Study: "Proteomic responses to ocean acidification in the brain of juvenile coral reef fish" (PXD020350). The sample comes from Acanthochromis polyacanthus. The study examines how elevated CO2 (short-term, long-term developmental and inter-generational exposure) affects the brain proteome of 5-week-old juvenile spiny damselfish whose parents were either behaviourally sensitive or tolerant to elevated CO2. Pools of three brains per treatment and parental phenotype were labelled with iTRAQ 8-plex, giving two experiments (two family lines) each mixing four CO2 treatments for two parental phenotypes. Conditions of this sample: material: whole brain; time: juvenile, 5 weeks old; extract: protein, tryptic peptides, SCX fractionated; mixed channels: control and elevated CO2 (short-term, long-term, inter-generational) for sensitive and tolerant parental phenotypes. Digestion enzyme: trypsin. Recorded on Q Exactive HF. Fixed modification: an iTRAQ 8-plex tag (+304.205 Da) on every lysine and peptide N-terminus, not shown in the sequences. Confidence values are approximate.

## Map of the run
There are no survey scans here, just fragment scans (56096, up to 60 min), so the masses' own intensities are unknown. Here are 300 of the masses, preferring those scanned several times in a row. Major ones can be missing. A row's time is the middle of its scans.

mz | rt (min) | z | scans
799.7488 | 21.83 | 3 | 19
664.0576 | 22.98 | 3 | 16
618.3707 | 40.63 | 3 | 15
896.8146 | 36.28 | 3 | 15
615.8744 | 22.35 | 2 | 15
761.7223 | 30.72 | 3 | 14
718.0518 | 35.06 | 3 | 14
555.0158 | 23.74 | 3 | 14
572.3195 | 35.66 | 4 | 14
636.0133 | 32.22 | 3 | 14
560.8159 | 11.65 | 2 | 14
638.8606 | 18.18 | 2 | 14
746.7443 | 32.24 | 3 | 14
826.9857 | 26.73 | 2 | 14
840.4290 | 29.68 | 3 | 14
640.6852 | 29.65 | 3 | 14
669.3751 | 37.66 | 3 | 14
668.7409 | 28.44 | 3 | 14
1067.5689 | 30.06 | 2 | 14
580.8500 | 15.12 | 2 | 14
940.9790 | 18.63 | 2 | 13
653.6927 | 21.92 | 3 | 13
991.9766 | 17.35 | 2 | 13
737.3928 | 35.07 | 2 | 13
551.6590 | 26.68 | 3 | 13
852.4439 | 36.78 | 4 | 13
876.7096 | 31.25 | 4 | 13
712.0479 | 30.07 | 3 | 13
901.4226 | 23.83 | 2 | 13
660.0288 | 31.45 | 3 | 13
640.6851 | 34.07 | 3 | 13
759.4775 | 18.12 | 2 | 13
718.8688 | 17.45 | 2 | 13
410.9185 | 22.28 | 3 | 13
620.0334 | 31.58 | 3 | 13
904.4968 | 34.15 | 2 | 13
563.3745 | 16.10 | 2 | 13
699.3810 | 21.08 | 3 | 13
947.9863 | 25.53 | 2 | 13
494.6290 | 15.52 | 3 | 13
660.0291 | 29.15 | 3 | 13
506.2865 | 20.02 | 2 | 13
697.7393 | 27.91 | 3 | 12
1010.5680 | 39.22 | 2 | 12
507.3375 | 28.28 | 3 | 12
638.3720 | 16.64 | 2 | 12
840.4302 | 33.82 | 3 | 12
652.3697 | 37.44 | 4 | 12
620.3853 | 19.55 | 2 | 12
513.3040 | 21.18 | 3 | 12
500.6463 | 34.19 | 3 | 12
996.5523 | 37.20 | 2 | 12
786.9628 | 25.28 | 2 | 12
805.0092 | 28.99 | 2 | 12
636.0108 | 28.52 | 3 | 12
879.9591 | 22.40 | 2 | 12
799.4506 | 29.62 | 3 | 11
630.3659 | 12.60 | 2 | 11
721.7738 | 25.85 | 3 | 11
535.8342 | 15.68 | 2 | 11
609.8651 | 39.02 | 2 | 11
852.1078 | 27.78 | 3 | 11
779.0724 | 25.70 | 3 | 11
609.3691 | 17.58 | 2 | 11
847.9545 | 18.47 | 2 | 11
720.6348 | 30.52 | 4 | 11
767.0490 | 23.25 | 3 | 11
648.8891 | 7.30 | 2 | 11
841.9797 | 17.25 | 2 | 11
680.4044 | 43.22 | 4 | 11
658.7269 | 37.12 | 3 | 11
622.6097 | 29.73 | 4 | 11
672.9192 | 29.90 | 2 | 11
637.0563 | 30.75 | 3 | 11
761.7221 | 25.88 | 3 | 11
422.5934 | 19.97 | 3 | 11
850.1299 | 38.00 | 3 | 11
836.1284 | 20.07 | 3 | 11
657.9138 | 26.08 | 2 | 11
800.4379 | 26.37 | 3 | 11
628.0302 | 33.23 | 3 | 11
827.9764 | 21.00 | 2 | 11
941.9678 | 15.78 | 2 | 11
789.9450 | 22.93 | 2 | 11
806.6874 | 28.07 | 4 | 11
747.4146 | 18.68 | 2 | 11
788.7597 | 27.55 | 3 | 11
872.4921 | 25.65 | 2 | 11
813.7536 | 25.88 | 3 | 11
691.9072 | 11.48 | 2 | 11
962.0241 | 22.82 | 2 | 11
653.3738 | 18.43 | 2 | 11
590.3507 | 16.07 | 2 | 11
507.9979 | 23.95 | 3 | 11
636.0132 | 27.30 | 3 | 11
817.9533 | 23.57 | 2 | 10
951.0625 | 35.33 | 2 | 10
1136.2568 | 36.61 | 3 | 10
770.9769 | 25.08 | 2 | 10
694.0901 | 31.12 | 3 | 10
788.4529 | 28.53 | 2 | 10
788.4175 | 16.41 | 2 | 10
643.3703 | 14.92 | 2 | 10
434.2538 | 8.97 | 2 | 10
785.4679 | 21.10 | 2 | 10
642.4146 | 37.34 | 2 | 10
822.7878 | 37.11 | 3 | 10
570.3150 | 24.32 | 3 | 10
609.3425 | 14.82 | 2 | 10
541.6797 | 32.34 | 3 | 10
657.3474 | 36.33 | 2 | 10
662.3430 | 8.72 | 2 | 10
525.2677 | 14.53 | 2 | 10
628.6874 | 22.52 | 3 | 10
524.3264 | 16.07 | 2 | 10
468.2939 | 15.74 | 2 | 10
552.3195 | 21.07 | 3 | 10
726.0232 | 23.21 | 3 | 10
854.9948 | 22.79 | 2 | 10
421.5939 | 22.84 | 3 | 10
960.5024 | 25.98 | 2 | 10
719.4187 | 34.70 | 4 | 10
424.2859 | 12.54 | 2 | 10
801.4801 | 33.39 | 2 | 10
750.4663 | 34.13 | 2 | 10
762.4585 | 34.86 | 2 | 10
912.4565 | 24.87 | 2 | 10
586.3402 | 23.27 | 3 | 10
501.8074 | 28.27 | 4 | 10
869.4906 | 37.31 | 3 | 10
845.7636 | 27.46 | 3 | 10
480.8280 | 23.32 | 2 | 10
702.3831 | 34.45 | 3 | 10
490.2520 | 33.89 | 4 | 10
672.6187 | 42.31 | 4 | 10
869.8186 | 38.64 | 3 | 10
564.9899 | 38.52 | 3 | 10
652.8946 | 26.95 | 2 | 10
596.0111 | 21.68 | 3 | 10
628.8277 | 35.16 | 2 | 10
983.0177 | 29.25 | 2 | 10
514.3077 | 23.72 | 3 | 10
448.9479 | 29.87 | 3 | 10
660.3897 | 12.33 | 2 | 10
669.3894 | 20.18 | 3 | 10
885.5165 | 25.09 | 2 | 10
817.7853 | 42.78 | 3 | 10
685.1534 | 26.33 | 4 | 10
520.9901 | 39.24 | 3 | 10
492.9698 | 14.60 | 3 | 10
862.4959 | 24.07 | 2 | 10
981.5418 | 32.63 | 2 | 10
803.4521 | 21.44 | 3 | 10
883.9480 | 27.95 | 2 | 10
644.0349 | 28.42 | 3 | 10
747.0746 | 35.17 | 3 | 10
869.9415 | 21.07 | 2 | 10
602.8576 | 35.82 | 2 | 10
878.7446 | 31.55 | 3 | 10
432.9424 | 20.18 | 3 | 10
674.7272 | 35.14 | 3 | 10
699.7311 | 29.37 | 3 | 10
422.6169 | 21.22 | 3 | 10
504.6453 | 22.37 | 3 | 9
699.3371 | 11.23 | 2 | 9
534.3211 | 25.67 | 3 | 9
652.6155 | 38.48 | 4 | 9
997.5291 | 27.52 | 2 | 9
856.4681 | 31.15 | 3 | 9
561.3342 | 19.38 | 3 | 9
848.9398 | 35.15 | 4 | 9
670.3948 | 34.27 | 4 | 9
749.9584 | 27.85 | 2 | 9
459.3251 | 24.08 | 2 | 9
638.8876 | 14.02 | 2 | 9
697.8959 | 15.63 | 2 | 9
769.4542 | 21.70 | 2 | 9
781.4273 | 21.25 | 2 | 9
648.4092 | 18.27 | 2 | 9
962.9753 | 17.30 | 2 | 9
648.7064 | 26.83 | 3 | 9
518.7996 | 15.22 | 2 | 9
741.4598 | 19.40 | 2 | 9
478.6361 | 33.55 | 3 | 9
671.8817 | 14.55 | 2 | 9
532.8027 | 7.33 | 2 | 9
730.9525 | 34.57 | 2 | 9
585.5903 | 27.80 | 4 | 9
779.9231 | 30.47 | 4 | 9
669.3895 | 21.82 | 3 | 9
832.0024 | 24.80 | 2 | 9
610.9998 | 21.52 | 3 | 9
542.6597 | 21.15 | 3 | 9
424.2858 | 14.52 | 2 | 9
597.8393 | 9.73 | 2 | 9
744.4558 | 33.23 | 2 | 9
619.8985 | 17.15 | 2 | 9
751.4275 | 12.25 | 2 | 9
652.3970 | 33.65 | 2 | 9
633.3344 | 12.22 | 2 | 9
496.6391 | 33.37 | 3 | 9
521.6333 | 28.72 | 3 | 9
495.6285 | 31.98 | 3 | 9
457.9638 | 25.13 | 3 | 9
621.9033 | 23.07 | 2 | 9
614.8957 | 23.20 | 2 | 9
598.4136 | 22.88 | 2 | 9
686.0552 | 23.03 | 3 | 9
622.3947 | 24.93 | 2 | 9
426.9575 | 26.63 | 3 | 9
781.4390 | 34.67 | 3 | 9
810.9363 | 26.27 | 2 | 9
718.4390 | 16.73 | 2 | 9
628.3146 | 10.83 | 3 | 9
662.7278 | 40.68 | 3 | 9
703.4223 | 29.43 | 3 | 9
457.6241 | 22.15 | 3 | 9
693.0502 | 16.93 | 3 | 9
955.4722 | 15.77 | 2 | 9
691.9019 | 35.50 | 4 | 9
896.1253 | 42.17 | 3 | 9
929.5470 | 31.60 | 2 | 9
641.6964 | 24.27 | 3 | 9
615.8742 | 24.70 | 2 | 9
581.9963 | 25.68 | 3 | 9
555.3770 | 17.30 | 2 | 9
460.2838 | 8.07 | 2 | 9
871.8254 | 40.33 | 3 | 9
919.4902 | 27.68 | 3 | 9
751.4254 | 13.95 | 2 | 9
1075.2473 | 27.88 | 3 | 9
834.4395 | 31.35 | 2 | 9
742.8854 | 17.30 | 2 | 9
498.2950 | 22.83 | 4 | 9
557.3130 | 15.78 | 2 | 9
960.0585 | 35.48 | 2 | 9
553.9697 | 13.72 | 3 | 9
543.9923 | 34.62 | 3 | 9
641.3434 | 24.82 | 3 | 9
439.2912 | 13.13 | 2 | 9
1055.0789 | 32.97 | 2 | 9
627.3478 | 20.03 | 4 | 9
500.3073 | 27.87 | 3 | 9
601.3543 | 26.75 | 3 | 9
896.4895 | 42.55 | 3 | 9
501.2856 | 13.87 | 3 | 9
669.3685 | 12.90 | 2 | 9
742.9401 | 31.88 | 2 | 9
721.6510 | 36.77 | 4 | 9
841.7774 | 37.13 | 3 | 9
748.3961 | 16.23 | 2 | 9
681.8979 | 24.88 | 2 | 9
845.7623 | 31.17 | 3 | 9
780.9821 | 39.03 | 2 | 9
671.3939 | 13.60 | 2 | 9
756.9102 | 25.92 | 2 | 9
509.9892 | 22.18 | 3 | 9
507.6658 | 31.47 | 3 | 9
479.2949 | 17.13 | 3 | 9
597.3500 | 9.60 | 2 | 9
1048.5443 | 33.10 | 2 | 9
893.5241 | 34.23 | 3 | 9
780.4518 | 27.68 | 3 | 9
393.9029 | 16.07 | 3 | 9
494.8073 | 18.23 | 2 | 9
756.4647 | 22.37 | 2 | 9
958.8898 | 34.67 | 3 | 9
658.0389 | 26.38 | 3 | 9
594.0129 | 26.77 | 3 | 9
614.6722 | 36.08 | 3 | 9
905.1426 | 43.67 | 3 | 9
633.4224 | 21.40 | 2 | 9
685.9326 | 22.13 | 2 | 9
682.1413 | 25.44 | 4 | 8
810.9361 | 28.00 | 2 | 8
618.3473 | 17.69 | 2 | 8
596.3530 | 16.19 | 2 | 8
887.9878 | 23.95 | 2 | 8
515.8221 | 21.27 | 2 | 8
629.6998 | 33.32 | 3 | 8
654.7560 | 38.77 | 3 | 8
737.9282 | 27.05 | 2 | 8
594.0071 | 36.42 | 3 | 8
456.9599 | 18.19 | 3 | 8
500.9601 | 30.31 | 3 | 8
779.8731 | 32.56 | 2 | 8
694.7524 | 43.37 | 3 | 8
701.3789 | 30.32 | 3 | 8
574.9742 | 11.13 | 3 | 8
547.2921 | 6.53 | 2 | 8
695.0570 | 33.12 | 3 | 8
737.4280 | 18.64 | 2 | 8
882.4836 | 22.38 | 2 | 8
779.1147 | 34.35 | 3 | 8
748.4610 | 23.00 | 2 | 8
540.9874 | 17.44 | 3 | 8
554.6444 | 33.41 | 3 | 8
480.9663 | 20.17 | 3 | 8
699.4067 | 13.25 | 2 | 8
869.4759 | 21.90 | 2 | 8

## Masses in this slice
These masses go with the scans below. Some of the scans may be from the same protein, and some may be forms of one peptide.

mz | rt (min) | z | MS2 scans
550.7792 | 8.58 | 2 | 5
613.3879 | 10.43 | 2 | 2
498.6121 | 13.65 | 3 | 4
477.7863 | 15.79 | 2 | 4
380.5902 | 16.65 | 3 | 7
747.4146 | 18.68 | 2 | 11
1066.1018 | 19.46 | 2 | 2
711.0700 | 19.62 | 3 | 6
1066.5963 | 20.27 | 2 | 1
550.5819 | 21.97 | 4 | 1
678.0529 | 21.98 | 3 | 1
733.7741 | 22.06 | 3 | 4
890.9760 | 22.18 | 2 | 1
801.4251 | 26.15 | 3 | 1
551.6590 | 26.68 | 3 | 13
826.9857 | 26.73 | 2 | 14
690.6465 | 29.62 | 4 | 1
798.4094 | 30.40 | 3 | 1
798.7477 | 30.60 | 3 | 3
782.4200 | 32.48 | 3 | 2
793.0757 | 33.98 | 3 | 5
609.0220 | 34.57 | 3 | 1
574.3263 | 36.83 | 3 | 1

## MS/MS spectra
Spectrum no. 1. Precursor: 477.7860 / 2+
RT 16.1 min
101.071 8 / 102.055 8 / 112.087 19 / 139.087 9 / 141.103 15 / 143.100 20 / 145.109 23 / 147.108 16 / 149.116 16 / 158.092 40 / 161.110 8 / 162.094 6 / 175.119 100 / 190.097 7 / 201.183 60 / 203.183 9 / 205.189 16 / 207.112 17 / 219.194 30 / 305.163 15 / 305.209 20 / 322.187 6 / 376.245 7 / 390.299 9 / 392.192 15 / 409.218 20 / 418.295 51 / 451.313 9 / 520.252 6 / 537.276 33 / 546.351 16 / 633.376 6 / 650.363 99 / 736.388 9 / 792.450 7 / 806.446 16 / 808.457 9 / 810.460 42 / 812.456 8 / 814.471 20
Matched peaks: -
Top hit: unassigned

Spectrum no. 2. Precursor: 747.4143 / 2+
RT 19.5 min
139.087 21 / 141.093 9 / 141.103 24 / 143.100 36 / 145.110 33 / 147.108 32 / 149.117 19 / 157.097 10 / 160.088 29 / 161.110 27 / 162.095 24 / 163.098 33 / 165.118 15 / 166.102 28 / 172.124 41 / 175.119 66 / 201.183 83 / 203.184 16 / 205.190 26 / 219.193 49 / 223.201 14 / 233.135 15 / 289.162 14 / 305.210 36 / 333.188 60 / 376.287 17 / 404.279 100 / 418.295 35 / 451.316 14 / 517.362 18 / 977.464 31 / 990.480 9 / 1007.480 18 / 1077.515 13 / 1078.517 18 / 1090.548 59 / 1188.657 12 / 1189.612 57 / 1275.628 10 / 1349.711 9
Matched peaks: b1 (404.279), y1 (175.119), y3 (333.188), y11 (1090.548), intact tag (305.210), y10 (977.464), b2 (517.362), a1 (376.287)
Top hit: VIGSGTNLDSAR, very likely, 90%
From: L-lactate dehydrogenase (A0A3Q1GSQ3)

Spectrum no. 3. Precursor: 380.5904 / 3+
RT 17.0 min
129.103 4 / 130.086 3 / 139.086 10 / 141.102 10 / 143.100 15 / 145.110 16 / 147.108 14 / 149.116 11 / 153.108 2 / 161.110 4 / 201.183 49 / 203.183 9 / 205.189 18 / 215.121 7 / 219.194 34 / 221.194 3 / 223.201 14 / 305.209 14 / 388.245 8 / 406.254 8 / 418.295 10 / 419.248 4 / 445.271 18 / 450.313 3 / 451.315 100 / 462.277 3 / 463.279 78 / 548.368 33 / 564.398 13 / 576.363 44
Matched peaks: -
Top hit: no reliable match

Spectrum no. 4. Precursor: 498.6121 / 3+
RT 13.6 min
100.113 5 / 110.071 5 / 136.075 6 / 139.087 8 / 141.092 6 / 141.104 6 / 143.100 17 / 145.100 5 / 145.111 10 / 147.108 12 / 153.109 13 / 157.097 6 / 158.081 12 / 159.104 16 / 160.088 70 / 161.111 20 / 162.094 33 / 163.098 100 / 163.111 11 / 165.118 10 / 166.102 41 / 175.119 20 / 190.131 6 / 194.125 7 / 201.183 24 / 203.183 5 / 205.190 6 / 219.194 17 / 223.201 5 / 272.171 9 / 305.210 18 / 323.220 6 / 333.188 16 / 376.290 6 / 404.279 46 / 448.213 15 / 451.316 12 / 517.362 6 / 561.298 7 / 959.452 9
The same neutral mass as scan 2, at another charge, but 6 min earlier. Recurring here: that scan's b1, b2, y1 and y3.
Matched peaks: b1 (404.279), y1 (175.119), intact tag (305.210), y3 (333.188), y4 (448.213), y10-H2O (959.452), y5 (561.298), b2 (517.362), a1 (376.290)
Top hit: VIGSGTNLDSAR, near certain, 99%
From: L-lactate dehydrogenase (A0A3Q1GSQ3)

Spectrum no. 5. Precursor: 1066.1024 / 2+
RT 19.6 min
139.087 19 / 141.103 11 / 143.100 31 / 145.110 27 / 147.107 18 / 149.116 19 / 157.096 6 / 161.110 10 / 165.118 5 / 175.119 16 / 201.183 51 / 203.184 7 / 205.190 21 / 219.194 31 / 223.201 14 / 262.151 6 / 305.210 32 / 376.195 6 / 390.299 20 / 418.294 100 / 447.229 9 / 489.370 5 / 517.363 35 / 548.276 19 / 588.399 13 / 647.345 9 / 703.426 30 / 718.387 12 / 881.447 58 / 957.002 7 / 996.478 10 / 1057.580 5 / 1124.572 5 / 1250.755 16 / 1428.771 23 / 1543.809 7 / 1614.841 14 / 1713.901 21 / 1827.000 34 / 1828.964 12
Matched peaks: b1 (418.294), y8 (881.447), b2 (517.363), intact tag (305.210), b4 (703.426), y10 (1428.771), y13 (1713.901), a1 (390.299), y5 (548.276), y1 (175.119), b6 (1250.755), y12 (1614.841), b3 (588.399), y7 (718.387), y9 (996.478), y4 (447.229), y6 (647.345), y11 (1543.809), y2 (262.151), y3 (376.195), a2 (489.370), precursor-NH3(2+) (1057.580)
Top hit: IVADKDYAVTANSR, near certain, 99%
From: L-lactate dehydrogenase (A0A3Q1GSQ3)

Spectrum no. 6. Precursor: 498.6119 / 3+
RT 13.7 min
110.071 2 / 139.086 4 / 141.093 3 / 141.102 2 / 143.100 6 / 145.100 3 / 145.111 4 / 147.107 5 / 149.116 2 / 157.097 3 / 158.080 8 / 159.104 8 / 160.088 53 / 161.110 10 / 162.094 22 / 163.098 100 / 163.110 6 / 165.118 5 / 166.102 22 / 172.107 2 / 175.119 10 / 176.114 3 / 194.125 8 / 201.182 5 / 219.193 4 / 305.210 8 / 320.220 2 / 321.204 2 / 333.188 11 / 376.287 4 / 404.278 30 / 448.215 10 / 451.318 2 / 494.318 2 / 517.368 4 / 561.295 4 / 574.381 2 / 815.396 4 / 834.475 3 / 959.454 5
Same neutral mass as scan 2, at another charge, but 6 min earlier. Recurring here: scan 2's b1, b2, y1 and y3.
Matched peaks: b1 (404.278), y3 (333.188), y4 (448.215), y1 (175.119), intact tag (305.210), y10-H2O (959.454), y5 (561.295), a1 (376.287), b2 (517.368), y8-H2O (815.396), b3 (574.381)
Top hit: VIGSGTNLDSAR, near certain, 99%
From: L-lactate dehydrogenase (A0A3Q1GSQ3)

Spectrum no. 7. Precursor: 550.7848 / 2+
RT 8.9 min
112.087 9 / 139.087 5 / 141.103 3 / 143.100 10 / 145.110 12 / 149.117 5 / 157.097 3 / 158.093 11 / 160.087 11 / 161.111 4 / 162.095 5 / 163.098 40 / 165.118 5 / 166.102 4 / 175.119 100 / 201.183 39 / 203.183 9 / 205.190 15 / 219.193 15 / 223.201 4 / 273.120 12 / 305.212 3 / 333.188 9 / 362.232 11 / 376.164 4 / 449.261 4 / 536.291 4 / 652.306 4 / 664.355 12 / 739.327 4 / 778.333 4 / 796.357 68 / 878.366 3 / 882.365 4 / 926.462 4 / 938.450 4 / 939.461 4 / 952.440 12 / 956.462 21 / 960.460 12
Matched peaks: y1 (175.119), y2-NH3 (273.120), b5 (664.355), y1-NH3 (158.093), b1 (362.232), R-NH3 immonium (112.087), b3 (536.291), b2 (449.261), y7 (739.327), b7 (926.462), y6 (652.306), intact tag (305.212)
Top hit: GSSAGFDR, near certain, 98%
From: Proteasome subunit alpha type (PSMA6, A0A3Q1EK27)

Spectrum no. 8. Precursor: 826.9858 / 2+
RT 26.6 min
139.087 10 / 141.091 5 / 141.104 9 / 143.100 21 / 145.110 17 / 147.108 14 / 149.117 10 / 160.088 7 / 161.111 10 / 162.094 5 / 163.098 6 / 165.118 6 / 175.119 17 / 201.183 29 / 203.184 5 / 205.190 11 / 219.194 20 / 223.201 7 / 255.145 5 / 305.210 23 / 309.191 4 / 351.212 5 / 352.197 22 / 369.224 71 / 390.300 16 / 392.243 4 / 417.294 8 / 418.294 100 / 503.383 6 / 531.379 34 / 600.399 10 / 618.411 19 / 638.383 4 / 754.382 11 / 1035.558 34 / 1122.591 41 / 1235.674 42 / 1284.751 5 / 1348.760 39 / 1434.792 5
Matched peaks: b1 (418.294), y3 (369.224), y13 (1235.674), y12 (1122.591), y11 (1035.558), b2 (531.379), intact tag (305.210), y3-NH3 (352.197), b3 (618.411), y1 (175.119), a1 (390.300), y8 (754.382), b3-H2O (600.399), a2 (503.383), y3-H2O (351.212), y2-NH3 (255.145), b11 (1284.751)
Top hit: LISPLAGGAAEPPR, very likely, 90%
From: L-lactate dehydrogenase (A0A3Q1GSQ3)

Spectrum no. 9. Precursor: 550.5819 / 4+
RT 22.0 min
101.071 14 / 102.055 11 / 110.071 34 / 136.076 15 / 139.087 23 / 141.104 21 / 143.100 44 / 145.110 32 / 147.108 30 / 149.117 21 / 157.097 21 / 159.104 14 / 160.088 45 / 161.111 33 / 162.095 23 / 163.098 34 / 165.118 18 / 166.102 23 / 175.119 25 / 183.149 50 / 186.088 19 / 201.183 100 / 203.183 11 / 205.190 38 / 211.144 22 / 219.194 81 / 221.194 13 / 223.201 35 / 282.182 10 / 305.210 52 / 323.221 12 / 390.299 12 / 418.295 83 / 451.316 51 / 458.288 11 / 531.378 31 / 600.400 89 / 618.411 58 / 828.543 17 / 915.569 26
Against scan 8, the neutral mass is about 546.34 Da heavier. Shared peaks include that scan's b1, b2 and b3. Shifted by that mass: scan 8's y3 to 915.569 (y5 here).
Matched peaks: b3-H2O (600.400), b1 (418.295), b3 (618.411), intact tag (305.210), y1 (451.316), b2 (531.378), y5 (915.569), int AGG (186.088), b5 (828.543), a1 (390.299), E immonium (102.055), y5(2+) (458.288), int PLA (282.182)
Top hit: LISPLAGGAAEPPRNK, very likely, 90%
From: L-lactate dehydrogenase (A0A3Q1GSQ3)

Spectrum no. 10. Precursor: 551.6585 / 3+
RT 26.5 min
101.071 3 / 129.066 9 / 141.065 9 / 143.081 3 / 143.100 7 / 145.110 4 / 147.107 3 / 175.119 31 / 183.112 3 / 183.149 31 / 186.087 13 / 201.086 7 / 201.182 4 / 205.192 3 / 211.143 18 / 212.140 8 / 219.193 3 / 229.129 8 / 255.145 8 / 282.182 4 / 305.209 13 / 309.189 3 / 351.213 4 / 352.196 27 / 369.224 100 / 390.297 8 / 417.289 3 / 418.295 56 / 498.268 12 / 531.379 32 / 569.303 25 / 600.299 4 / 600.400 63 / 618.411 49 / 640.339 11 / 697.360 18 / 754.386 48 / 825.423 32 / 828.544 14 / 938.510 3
The same neutral mass as scan 8, at another charge and at about the same time. Shared peaks include scan 8's b1, b2, b3, y1, y3 and y8.
Matched peaks: y3 (369.224), b3-H2O (600.400), b1 (418.295), b3 (618.411), y8 (754.386), y9 (825.423), b2 (531.379), int PL-CO (183.149), y1 (175.119), y3-NH3 (352.196), y5 (569.303), int PL (211.143), y7 (697.360), b5 (828.544), int AGG (186.087), y4 (498.268), y6 (640.339), int AG (129.066), y2-NH3 (255.145), a1 (390.297), int AE (201.086), int PLA (282.182), y3-H2O (351.213), int AG-CO (101.071), y10 (938.510), int AA (143.081)
Top hit: LISPLAGGAAEPPR, near certain, 99%
From: L-lactate dehydrogenase (A0A3Q1GSQ3)

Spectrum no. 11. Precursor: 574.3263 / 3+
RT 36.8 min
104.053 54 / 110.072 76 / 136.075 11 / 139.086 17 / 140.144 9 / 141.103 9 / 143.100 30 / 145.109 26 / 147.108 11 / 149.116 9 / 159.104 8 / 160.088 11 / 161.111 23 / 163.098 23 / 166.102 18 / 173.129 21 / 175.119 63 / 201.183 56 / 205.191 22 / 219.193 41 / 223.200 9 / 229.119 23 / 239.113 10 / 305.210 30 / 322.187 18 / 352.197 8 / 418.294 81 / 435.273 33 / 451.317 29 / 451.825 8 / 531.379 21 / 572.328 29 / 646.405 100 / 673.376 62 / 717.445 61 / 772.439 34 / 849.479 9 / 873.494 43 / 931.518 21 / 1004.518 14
Matched peaks: b3 (646.405), b1 (418.294), H immonium (110.072), y1 (175.119), y5 (673.376), b4 (717.445), M immonium (104.053), y7 (873.494), y6 (772.439), y3 (435.273), intact tag (305.210), y4 (572.328), int LD (229.119), b6-H2O (931.518), b2 (531.379), y2 (322.187), y8 (1004.518), int TH (239.113), int THL (352.197)
Top hit: LLDAMTVTHLFR, near certain, 99%
From: a variant or close relative of Proteasome subunit alpha type (PSMA6, A0A3Q1EK27)

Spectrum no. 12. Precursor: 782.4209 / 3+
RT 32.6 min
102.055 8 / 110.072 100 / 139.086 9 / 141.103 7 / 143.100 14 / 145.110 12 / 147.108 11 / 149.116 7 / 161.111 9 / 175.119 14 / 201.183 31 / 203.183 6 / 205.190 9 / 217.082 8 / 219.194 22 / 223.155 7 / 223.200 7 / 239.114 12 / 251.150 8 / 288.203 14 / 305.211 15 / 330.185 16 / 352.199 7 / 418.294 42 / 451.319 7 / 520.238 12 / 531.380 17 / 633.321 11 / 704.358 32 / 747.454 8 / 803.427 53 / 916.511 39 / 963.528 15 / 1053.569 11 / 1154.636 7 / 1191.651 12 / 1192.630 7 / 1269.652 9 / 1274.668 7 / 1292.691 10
Matched peaks: H immonium (110.072), y7 (803.427), b1 (418.294), y8 (916.511), y6 (704.358), b2 (531.380), b6 (963.528), intact tag (305.211), y4 (520.238), int TH (239.114), b8 (1191.651), y9 (1053.569), y5 (633.321), b9 (1292.691), y11 (1269.652), E immonium (102.055), b4 (747.454), int SE (217.082), int HL (251.150), int THL (352.199), b9-H2O (1274.668), int HL-CO (223.155)
Top hit: ILSESEIDTHLVALSERE, near certain, 99%
From: a variant or close relative of Proteasome subunit alpha type (PSMA6, A0A3Q1EK27)

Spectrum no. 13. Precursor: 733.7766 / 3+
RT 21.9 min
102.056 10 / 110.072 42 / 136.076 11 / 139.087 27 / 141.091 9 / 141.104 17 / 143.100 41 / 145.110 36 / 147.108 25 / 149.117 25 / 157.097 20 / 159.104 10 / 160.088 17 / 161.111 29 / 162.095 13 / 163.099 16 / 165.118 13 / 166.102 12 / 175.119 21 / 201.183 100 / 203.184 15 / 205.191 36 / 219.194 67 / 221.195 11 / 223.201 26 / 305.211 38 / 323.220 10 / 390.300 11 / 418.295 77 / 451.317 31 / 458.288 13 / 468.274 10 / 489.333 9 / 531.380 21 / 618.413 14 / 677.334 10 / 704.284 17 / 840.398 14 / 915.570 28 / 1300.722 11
Same neutral mass as scan 9, in a different charge state and at about the same time. Recurring here: scan 9's b1, b2, b3, y1, y5 and y5(2+).
Matched peaks: b1 (418.295), intact tag (305.211), y1 (451.317), y5 (915.570), b2 (531.380), b3 (618.413), y5(2+) (458.288), y10 (1300.722), a1 (390.300), E immonium (102.056)
Top hit: LISPLAGGAAEPPRNK, very likely, 90%
From: L-lactate dehydrogenase (A0A3Q1GSQ3)

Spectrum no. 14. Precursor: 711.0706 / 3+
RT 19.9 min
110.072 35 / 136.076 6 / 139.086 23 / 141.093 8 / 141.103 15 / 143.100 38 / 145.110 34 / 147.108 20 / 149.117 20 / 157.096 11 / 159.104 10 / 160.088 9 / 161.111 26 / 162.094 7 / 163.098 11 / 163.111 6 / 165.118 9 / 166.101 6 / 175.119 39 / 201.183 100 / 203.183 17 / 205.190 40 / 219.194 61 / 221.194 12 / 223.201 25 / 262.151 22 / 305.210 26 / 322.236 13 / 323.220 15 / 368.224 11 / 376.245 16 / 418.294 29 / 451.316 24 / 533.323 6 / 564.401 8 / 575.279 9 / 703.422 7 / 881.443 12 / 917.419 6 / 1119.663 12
Same neutral mass as scan 5, in a different charge state and at about the same time. Recurring here: scan 5's b1, b4, y1, y2 and y8.
Matched peaks: y1 (175.119), b1 (418.294), intact tag (305.210), y2 (262.151), y8 (881.443), b4 (703.422), Y immonium (136.076)
Top hit: IVADKDYAVTANSR, very likely, 90%
From: L-lactate dehydrogenase (A0A3Q1GSQ3)

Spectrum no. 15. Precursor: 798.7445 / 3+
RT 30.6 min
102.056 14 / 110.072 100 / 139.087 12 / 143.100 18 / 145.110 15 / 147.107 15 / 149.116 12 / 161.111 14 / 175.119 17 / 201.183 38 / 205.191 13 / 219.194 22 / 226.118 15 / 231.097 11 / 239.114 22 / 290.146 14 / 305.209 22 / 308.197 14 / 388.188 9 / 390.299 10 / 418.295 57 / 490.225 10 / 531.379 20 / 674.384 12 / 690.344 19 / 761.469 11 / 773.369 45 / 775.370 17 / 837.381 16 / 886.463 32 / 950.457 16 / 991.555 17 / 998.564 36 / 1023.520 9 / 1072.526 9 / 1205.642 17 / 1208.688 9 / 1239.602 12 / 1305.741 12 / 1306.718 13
Matched peaks: H immonium (110.072), b1 (418.295), y8-CH4SO (886.463), b2 (531.379), y6 (690.344), b6 (991.555), b8 (1205.642), y8 (950.457), y7 (837.381), E immonium (102.056), y2 (290.146), b9 (1306.718), b4 (761.469), y4 (490.225), a1 (390.299), y9-CH4SO (1023.520)
Top hit: ILTETEVDTHLM[Oxidation]SLAERD picked at isotope +1, near certain, 99%
From: Proteasome subunit alpha type (PSMA6, A0A3Q1EK27)

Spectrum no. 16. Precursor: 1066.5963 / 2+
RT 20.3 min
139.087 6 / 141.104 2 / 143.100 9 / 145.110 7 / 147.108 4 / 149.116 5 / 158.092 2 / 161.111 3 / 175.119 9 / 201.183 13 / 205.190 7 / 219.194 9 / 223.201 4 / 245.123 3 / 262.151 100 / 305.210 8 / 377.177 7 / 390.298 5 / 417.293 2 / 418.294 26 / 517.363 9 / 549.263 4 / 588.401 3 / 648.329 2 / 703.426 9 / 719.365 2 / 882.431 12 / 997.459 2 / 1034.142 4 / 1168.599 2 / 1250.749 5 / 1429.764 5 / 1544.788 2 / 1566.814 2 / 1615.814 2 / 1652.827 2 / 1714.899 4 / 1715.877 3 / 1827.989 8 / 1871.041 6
Relative to scan 5, the neutral mass is about 0.99 Da heavier. Shared peaks include that scan's b1, b2, b3, b4, b6, y1 and y2. Moved by the same mass: scan 5's y3 to 377.177, y5 to 549.263, y6 to 648.329, y7 to 719.365, y8 to 882.431.
Matched peaks: y2 (262.151), b1 (418.294), y8 (882.431), b2 (517.363), y1 (175.119), b4 (703.426), intact tag (305.210), y3 (377.177), b12 (1871.041), y10 (1429.764), b6 (1250.749), a1 (390.298), y13 (1714.899), y5 (549.263), b3 (588.401), y2-NH3 (245.123), y12 (1615.814), y1-NH3 (158.092), y7 (719.365), y9 (997.459), y11 (1544.788), y6 (648.329)
Top hit: IVADKDYAVTAN[Deamidated]SR, near certain, 99%
From: L-lactate dehydrogenase (A0A3Q1GSQ3)

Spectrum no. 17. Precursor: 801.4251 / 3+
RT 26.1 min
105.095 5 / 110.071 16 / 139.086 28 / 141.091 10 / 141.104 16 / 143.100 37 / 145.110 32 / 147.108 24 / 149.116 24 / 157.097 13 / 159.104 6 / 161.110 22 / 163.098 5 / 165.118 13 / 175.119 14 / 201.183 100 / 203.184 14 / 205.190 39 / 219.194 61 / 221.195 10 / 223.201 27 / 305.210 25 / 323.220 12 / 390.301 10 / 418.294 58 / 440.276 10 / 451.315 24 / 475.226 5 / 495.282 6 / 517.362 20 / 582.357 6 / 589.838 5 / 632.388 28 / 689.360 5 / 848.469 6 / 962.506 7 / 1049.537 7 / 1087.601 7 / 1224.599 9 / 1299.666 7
Matched peaks: -
Top hit: unidentified

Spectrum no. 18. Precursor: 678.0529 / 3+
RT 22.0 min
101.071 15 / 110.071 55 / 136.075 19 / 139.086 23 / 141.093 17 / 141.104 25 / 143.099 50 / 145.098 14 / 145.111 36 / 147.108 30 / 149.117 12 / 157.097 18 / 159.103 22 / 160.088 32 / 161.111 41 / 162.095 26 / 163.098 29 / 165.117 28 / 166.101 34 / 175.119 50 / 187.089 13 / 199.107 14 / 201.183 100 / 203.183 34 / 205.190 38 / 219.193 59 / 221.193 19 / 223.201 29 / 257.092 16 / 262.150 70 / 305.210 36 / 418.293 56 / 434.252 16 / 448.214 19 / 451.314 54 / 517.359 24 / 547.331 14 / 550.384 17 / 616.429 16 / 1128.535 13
Matched peaks: y2 (262.150), b1 (418.293), y1 (175.119), intact tag (305.210), b2 (517.359), y4 (448.214), b3 (616.429), Q immonium (101.071), y10-NH3 (1128.535)
Top hit: LVVVTAGVRQQEGESR, toss-up, 60%; IVVVTAGVRQQEGESR, long shot, 25%
These differ only by I and L, which have the same mass.
From: L-lactate dehydrogenase (A0A3Q1GSQ3)

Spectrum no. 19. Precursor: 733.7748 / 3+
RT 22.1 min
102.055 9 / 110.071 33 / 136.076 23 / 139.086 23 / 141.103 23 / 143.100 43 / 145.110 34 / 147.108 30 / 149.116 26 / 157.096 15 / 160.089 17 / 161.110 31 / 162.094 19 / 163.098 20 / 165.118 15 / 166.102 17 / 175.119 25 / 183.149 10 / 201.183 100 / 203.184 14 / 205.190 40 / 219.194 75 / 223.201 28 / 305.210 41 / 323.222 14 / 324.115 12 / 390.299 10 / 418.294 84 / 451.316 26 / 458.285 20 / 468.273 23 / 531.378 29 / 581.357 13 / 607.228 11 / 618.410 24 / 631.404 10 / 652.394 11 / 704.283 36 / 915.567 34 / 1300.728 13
Same neutral mass as scan 9, at another charge and at about the same time. Recurring here: scan 9's b1, b2, b3, y1, y5 and y5(2+).
Matched peaks: b1 (418.294), intact tag (305.210), y5 (915.567), b2 (531.378), y1 (451.316), b3 (618.410), y5(2+) (458.285), y10 (1300.728), a1 (390.299), E immonium (102.055)
Top hit: LISPLAGGAAEPPRNK, very likely, 90%
From: L-lactate dehydrogenase (A0A3Q1GSQ3)

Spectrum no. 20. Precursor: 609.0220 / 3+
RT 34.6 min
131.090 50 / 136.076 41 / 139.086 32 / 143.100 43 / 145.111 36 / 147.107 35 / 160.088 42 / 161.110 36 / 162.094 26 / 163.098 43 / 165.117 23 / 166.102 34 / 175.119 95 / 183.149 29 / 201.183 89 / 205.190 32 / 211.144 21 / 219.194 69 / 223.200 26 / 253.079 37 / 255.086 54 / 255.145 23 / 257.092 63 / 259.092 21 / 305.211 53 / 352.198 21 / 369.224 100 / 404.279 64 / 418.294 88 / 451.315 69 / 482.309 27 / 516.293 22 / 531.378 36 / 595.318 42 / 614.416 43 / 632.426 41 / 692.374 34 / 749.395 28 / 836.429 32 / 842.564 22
Matched peaks: y3 (369.224), y1 (175.119), b1 (418.294), intact tag (305.211), b3-H2O (614.416), y5 (595.318), b3 (632.426), b2 (531.378), y6 (692.374), y8 (836.429), y7 (749.395), y2-NH3 (255.145), b5 (842.564), y3-NH3 (352.198)
Top hit: LITPLFSGPPEPPR, near certain, 99%
From: a variant or close relative of L-lactate dehydrogenase (A0A3Q1GSQ3)

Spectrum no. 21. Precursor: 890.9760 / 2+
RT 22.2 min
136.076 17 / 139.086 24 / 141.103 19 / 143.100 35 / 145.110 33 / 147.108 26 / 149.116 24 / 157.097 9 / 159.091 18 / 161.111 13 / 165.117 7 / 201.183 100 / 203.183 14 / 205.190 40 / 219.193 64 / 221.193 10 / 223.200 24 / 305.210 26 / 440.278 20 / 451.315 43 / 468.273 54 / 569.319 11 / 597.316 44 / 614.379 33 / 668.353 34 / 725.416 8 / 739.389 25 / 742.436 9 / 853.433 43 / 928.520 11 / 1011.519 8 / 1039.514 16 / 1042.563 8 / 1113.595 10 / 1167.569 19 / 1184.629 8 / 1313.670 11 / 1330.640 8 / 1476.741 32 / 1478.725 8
Matched peaks: b1 (468.273), b2 (597.316), b5 (853.433), y1 (451.315), b3 (668.353), y2 (614.379), intact tag (305.210), b4 (739.389), a1 (440.278), b7 (1167.569), W immonium (159.091), Y immonium (136.076), b6 (1039.514), y4 (928.520), a2 (569.319), y8 (1313.670), y6 (1113.595), y3 (742.436), y5 (1042.563), b8 (1330.640), y7 (1184.629), a6 (1011.519), y3-NH3 (725.416)
Top hit: YEAANWQYK, near certain, 99%
From: Proteasome subunit alpha type (PSMA6, A0A3Q1EK27)

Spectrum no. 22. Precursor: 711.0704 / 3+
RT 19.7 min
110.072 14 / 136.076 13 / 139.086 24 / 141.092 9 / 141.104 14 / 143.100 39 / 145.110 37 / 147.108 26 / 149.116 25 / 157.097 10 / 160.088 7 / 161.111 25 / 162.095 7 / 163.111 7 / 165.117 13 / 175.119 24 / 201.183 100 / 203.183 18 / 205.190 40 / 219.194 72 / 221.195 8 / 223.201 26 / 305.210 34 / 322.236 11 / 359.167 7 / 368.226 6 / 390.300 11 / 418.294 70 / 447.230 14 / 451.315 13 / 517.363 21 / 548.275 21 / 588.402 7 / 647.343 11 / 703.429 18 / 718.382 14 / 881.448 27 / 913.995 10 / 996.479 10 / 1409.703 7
The same precursor as scan 14 and at about the same time. Shared peaks include that scan's b1, b4, y1 and y8.
Matched peaks: b1 (418.294), intact tag (305.210), y8 (881.448), y1 (175.119), b2 (517.363), y5 (548.275), b4 (703.429), y7 (718.382), y4 (447.230), Y immonium (136.076), y6 (647.343), a1 (390.300), y9 (996.479), y3-NH3 (359.167), b3 (588.402)
Top hit: IVADKDYAVTANSR, near certain, 99%
From: L-lactate dehydrogenase (A0A3Q1GSQ3)

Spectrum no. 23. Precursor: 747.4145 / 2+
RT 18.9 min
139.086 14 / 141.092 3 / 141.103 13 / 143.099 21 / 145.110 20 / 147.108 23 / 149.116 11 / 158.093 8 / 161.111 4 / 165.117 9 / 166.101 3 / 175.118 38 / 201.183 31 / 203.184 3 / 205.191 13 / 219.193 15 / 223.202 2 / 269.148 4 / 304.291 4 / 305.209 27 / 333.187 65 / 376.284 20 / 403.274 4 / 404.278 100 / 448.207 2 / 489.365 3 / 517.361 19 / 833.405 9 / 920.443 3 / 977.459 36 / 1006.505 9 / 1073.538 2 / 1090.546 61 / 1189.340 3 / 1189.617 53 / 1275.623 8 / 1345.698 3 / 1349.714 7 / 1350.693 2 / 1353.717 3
Same neutral mass as scan 4, in a different charge state, but 5 min later. The peaks in common include scan 4's b1, b2, y1, y3 and y4.
Matched peaks: b1 (404.278), y3 (333.187), y11 (1090.546), y1 (175.118), y10 (977.459), intact tag (305.209), a1 (376.284), b2 (517.361), y8 (833.405), y1-NH3 (158.093), y9 (920.443), a2 (489.365), y4 (448.207)
Top hit: VIGSGTNLDSAR, near certain, 99%
From: L-lactate dehydrogenase (A0A3Q1GSQ3)

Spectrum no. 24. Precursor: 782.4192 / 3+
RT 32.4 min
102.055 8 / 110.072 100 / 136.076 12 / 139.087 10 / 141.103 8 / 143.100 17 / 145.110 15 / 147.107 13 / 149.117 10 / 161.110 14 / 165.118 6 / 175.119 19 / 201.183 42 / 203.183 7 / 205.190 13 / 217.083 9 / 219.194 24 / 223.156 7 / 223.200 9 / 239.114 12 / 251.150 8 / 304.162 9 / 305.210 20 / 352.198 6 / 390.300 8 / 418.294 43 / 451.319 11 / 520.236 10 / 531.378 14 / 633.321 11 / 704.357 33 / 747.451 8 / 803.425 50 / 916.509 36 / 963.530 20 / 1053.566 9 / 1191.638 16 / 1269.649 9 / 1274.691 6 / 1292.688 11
Same precursor as scan 12 and at about the same time. Recurring here: that scan's b9, y4, y5, y6, y7, y8, y9 and y11.
Matched peaks: H immonium (110.072), y7 (803.425), b1 (418.294), y8 (916.509), y6 (704.357), intact tag (305.210), b6 (963.530), b8 (1191.638), b2 (531.378), int TH (239.114), y5 (633.321), b9 (1292.688), y4 (520.236), y9 (1053.566), y11 (1269.649), y2 (304.162), int SE (217.083), E immonium (102.055), int HL (251.150), b4 (747.451), a1 (390.300), int HL-CO (223.156), int THL (352.198)
Top hit: ILSESEIDTHLVALSERE, near certain, 99%
From: a variant or close relative of Proteasome subunit alpha type (PSMA6, A0A3Q1EK27)

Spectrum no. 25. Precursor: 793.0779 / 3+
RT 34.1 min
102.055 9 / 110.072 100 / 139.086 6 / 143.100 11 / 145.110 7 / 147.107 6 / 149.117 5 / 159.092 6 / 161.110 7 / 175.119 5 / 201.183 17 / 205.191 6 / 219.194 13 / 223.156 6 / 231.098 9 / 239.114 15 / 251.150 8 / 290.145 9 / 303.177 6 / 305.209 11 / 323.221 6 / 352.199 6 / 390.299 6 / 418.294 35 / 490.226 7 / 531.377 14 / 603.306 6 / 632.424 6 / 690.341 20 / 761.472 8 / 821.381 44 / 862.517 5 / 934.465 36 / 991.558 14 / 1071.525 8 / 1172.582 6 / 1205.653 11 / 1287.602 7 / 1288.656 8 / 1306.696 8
Matched peaks: H immonium (110.072), y7 (821.381), y8 (934.465), b1 (418.294), y6 (690.341), int TH (239.114), b2 (531.377), b6 (991.558), b8 (1205.653), int TE (231.098), y2 (290.145), E immonium (102.055), y9 (1071.525), b4 (761.472), int HL (251.150), b9 (1306.696), y11 (1287.602), y4 (490.226), y10 (1172.582), a1 (390.299), int THL (352.199), int HL-CO (223.156), b3 (632.424), y5 (603.306), b5 (862.517)
Top hit: ILTETEVDTHLMSLAERD, near certain, 99%
From: Proteasome subunit alpha type (PSMA6, A0A3Q1EK27)

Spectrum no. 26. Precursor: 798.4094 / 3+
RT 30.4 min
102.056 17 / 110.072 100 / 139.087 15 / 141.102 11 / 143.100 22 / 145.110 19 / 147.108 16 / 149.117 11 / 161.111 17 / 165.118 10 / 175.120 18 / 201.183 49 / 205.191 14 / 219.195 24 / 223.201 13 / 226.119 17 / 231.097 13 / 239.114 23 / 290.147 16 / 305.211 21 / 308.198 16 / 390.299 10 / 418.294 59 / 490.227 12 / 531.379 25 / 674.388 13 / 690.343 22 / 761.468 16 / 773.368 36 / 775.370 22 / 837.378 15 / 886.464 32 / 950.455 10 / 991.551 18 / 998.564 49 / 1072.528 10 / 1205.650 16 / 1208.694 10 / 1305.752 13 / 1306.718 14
Compared with scan 25, this peptide measures about 15.99 Da heavier. The peaks in common include that scan's b2, b4, b6, b8, b9, y2, y4 and y6. Moved by the same mass: that scan's y7 to 837.378, y8 to 950.455.
Matched peaks: H immonium (110.072), b1 (418.294), y8-CH4SO (886.464), b2 (531.379), y6 (690.343), intact tag (305.211), b6 (991.551), E immonium (102.056), y2 (290.147), b4 (761.468), b8 (1205.650), y7 (837.378), b9 (1306.718), y4 (490.227), y8 (950.455), a1 (390.299)
Top hit: ILTETEVDTHLM[Oxidation]SLAERD, near certain, 99%
From: Proteasome subunit alpha type (PSMA6, A0A3Q1EK27)

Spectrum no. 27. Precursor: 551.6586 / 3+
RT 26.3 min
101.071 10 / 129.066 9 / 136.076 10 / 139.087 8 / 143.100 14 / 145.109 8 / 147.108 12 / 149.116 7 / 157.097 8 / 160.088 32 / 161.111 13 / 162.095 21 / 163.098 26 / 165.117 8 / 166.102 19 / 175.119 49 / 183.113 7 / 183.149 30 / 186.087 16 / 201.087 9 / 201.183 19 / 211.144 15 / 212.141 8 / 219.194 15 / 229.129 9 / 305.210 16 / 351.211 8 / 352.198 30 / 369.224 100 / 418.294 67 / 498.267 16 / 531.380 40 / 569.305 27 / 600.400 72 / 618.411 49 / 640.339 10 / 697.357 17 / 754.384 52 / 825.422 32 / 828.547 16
The same precursor as scan 10 and at about the same time. Recurring here: scan 10's y1, y3, y4, y5, y6, y7, y8 and y9.
Matched peaks: y3 (369.224), b3-H2O (600.400), b1 (418.294), y8 (754.384), y1 (175.119), b3 (618.411), b2 (531.380), y9 (825.422), int PL-CO (183.149), y3-NH3 (352.198), y5 (569.305), y7 (697.357), intact tag (305.210), int AGG (186.087), y4 (498.267), b5 (828.547), int PL (211.144), y6 (640.339), int AG-CO (101.071), int AE (201.087), int AG (129.066), y3-H2O (351.211)
Top hit: LISPLAGGAAEPPR, near certain, 99%
From: L-lactate dehydrogenase (A0A3Q1GSQ3)

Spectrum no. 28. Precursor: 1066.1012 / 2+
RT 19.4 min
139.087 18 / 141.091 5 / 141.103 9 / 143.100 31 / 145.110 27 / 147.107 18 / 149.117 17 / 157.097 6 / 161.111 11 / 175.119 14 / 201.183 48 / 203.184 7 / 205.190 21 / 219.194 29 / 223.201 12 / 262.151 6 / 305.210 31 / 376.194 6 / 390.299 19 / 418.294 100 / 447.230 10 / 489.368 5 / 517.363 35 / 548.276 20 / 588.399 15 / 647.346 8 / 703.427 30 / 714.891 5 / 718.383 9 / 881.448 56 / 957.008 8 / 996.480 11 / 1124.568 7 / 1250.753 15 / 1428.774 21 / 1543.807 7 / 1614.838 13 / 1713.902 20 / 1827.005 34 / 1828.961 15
The same neutral mass as scan 22, at another charge and at about the same time. The peaks in common include scan 22's b4, y1, y4, y5, y6, y7, y8 and y9.
Matched peaks: b1 (418.294), y8 (881.448), b2 (517.363), intact tag (305.210), b4 (703.427), y10 (1428.774), y5 (548.276), y13 (1713.902), a1 (390.299), b6 (1250.753), b3 (588.399), y1 (175.119), y12 (1614.838), y9 (996.480), y4 (447.230), y7 (718.383), y6 (647.346), y11 (1543.807), y3 (376.194), y2 (262.151), a2 (489.368), y10(2+) (714.891)
Top hit: IVADKDYAVTANSR, near certain, 99%
From: L-lactate dehydrogenase (A0A3Q1GSQ3)

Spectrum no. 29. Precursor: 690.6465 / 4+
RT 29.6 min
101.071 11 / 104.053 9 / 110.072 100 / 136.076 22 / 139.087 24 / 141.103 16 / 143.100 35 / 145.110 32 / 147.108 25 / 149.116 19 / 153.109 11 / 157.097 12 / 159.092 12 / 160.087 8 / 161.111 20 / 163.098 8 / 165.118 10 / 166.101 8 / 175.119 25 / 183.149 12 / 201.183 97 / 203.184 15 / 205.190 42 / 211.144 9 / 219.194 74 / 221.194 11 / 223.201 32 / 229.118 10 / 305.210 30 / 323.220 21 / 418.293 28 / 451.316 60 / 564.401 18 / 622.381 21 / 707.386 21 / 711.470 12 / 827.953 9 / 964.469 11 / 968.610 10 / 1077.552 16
Matched peaks: H immonium (110.072), y1 (451.316), intact tag (305.210), b1 (418.293), b7(2+) (707.386), y2 (564.401), y3 (711.470), Q immonium (101.071), y6 (968.610), M immonium (104.053), b9(2+) (827.953)
Top hit: LKGEMMDLQHGSLFLK, very likely, 90%
From: L-lactate dehydrogenase (A0A3Q1GSQ3)

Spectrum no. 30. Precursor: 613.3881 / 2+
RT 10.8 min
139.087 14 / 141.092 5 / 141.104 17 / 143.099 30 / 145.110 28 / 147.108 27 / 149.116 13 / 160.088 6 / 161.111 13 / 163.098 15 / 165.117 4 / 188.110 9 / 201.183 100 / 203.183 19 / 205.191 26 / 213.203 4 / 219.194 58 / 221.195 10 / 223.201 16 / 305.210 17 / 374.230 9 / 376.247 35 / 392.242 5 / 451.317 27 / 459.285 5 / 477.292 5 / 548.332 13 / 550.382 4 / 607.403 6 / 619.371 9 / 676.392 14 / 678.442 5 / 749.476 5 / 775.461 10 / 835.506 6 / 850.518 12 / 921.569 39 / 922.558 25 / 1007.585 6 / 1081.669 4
Matched peaks: b1 (376.247), y1 (451.317), intact tag (305.210), b5 (676.392), b3 (548.332), y6 (850.518), b6 (775.461), b4 (619.371), y3 (607.403), b2 (477.292), b2-H2O (459.285), y4 (678.442), y5 (749.476), y2 (550.382)
Top hit: ATAAGVK, near certain, 99%
From: Proteasome subunit alpha type (PSMA6, A0A3Q1EK27)

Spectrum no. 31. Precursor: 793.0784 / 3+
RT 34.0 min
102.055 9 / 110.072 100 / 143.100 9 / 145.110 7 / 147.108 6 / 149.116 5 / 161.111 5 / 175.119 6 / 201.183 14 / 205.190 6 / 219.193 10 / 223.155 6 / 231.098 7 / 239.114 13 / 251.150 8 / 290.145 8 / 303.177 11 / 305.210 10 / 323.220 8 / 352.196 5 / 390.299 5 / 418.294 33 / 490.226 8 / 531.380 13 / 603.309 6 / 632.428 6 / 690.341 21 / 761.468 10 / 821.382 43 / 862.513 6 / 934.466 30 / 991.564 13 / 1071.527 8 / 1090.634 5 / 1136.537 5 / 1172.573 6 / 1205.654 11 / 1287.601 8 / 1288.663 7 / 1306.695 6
The same precursor as scan 25 and at about the same time. Shared peaks include that scan's y4, y5, y6, y7, y8, y9, y10 and y11.
Matched peaks: H immonium (110.072), y7 (821.382), b1 (418.294), y8 (934.466), y6 (690.341), b2 (531.380), b6 (991.564), int TH (239.114), b8 (1205.654), b4 (761.468), intact tag (305.210), E immonium (102.055), y9 (1071.527), int HL (251.150), y2 (290.145), y11 (1287.601), y4 (490.226), int TE (231.098), y10 (1172.573), int HL-CO (223.155), b5 (862.513), b9 (1306.695), b3 (632.428), y5 (603.309), a1 (390.299), int THL (352.196), b7 (1090.634)
Top hit: ILTETEVDTHLMSLAERD, near certain, 99%
From: Proteasome subunit alpha type (PSMA6, A0A3Q1EK27)

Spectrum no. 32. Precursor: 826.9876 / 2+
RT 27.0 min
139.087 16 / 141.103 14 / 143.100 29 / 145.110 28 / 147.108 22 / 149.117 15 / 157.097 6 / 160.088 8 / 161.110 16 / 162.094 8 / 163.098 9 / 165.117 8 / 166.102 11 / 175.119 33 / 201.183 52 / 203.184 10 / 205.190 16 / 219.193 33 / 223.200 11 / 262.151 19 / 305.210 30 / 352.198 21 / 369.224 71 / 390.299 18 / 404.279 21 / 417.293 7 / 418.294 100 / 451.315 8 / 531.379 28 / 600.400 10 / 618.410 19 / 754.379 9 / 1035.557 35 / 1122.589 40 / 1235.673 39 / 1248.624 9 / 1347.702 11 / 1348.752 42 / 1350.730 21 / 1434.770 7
The same precursor as scan 8 and at about the same time. Recurring here: scan 8's b2, b3, y1, y3, y8, y11, y12 and y13.
Matched peaks: b1 (418.294), y3 (369.224), y12 (1122.589), y13 (1235.673), y11 (1035.557), y1 (175.119), intact tag (305.210), b2 (531.379), y3-NH3 (352.198), b3 (618.410), a1 (390.299), b3-H2O (600.400), y8 (754.379)
Top hit: LISPLAGGAAEPPR, very likely, 90%
From: L-lactate dehydrogenase (A0A3Q1GSQ3)

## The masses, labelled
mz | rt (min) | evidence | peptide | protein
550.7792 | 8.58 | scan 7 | GSSAGFDR | PSMA6
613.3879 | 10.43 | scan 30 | ATAAGVK | PSMA6
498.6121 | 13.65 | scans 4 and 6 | VIGSGTNLDSAR | L-lactate dehydrogenase (A0A3Q1GSQ3)
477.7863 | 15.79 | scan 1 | not assigned | -
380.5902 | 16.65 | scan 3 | not assigned | -
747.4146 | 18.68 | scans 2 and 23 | VIGSGTNLDSAR | L-lactate dehydrogenase (A0A3Q1GSQ3)
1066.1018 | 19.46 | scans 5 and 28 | IVADKDYAVTANSR | L-lactate dehydrogenase (A0A3Q1GSQ3)
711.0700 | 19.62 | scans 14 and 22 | IVADKDYAVTANSR | L-lactate dehydrogenase (A0A3Q1GSQ3)
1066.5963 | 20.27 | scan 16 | IVADKDYAVTAN[Deamidated]SR | L-lactate dehydrogenase (A0A3Q1GSQ3)
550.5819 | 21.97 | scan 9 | LISPLAGGAAEPPRNK | L-lactate dehydrogenase (A0A3Q1GSQ3)
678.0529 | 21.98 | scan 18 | LVVVTAGVRQQEGESR (I or L uncertain) | L-lactate dehydrogenase (A0A3Q1GSQ3)
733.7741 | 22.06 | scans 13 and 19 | LISPLAGGAAEPPRNK | L-lactate dehydrogenase (A0A3Q1GSQ3)
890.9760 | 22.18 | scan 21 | YEAANWQYK | PSMA6
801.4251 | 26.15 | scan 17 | not assigned | -
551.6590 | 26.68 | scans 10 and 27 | LISPLAGGAAEPPR | L-lactate dehydrogenase (A0A3Q1GSQ3)
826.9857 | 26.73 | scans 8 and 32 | LISPLAGGAAEPPR | L-lactate dehydrogenase (A0A3Q1GSQ3)
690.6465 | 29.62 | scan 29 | LKGEMMDLQHGSLFLK | L-lactate dehydrogenase (A0A3Q1GSQ3)
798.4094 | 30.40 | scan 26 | ILTETEVDTHLM[Oxidation]SLAERD | PSMA6
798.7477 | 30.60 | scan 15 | ILTETEVDTHLM[Oxidation]SLAERD picked at isotope +1 | PSMA6
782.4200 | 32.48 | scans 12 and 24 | ILSESEIDTHLVALSERE | a variant or close relative of PSMA6
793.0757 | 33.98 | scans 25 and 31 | ILTETEVDTHLMSLAERD | PSMA6
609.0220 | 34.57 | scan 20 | LITPLFSGPPEPPR | a variant or close relative of L-lactate dehydrogenase (A0A3Q1GSQ3)
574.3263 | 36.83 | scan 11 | LLDAMTVTHLFR | a variant or close relative of PSMA6

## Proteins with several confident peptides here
- Scans 2, 4, 5, 6, 8, 9, 10, 13, 14, 16, 18, 19, 20, 22, 23, 27, 28, 29 and 32: 7 peptides of L-lactate dehydrogenase (A0A3Q1GSQ3) or of its close relatives.
- Scans 7, 11, 12, 15, 21, 24, 25, 26, 30 and 31: 6 peptides of Proteasome subunit alpha type (PSMA6, A0A3Q1EK27) or of its close relatives.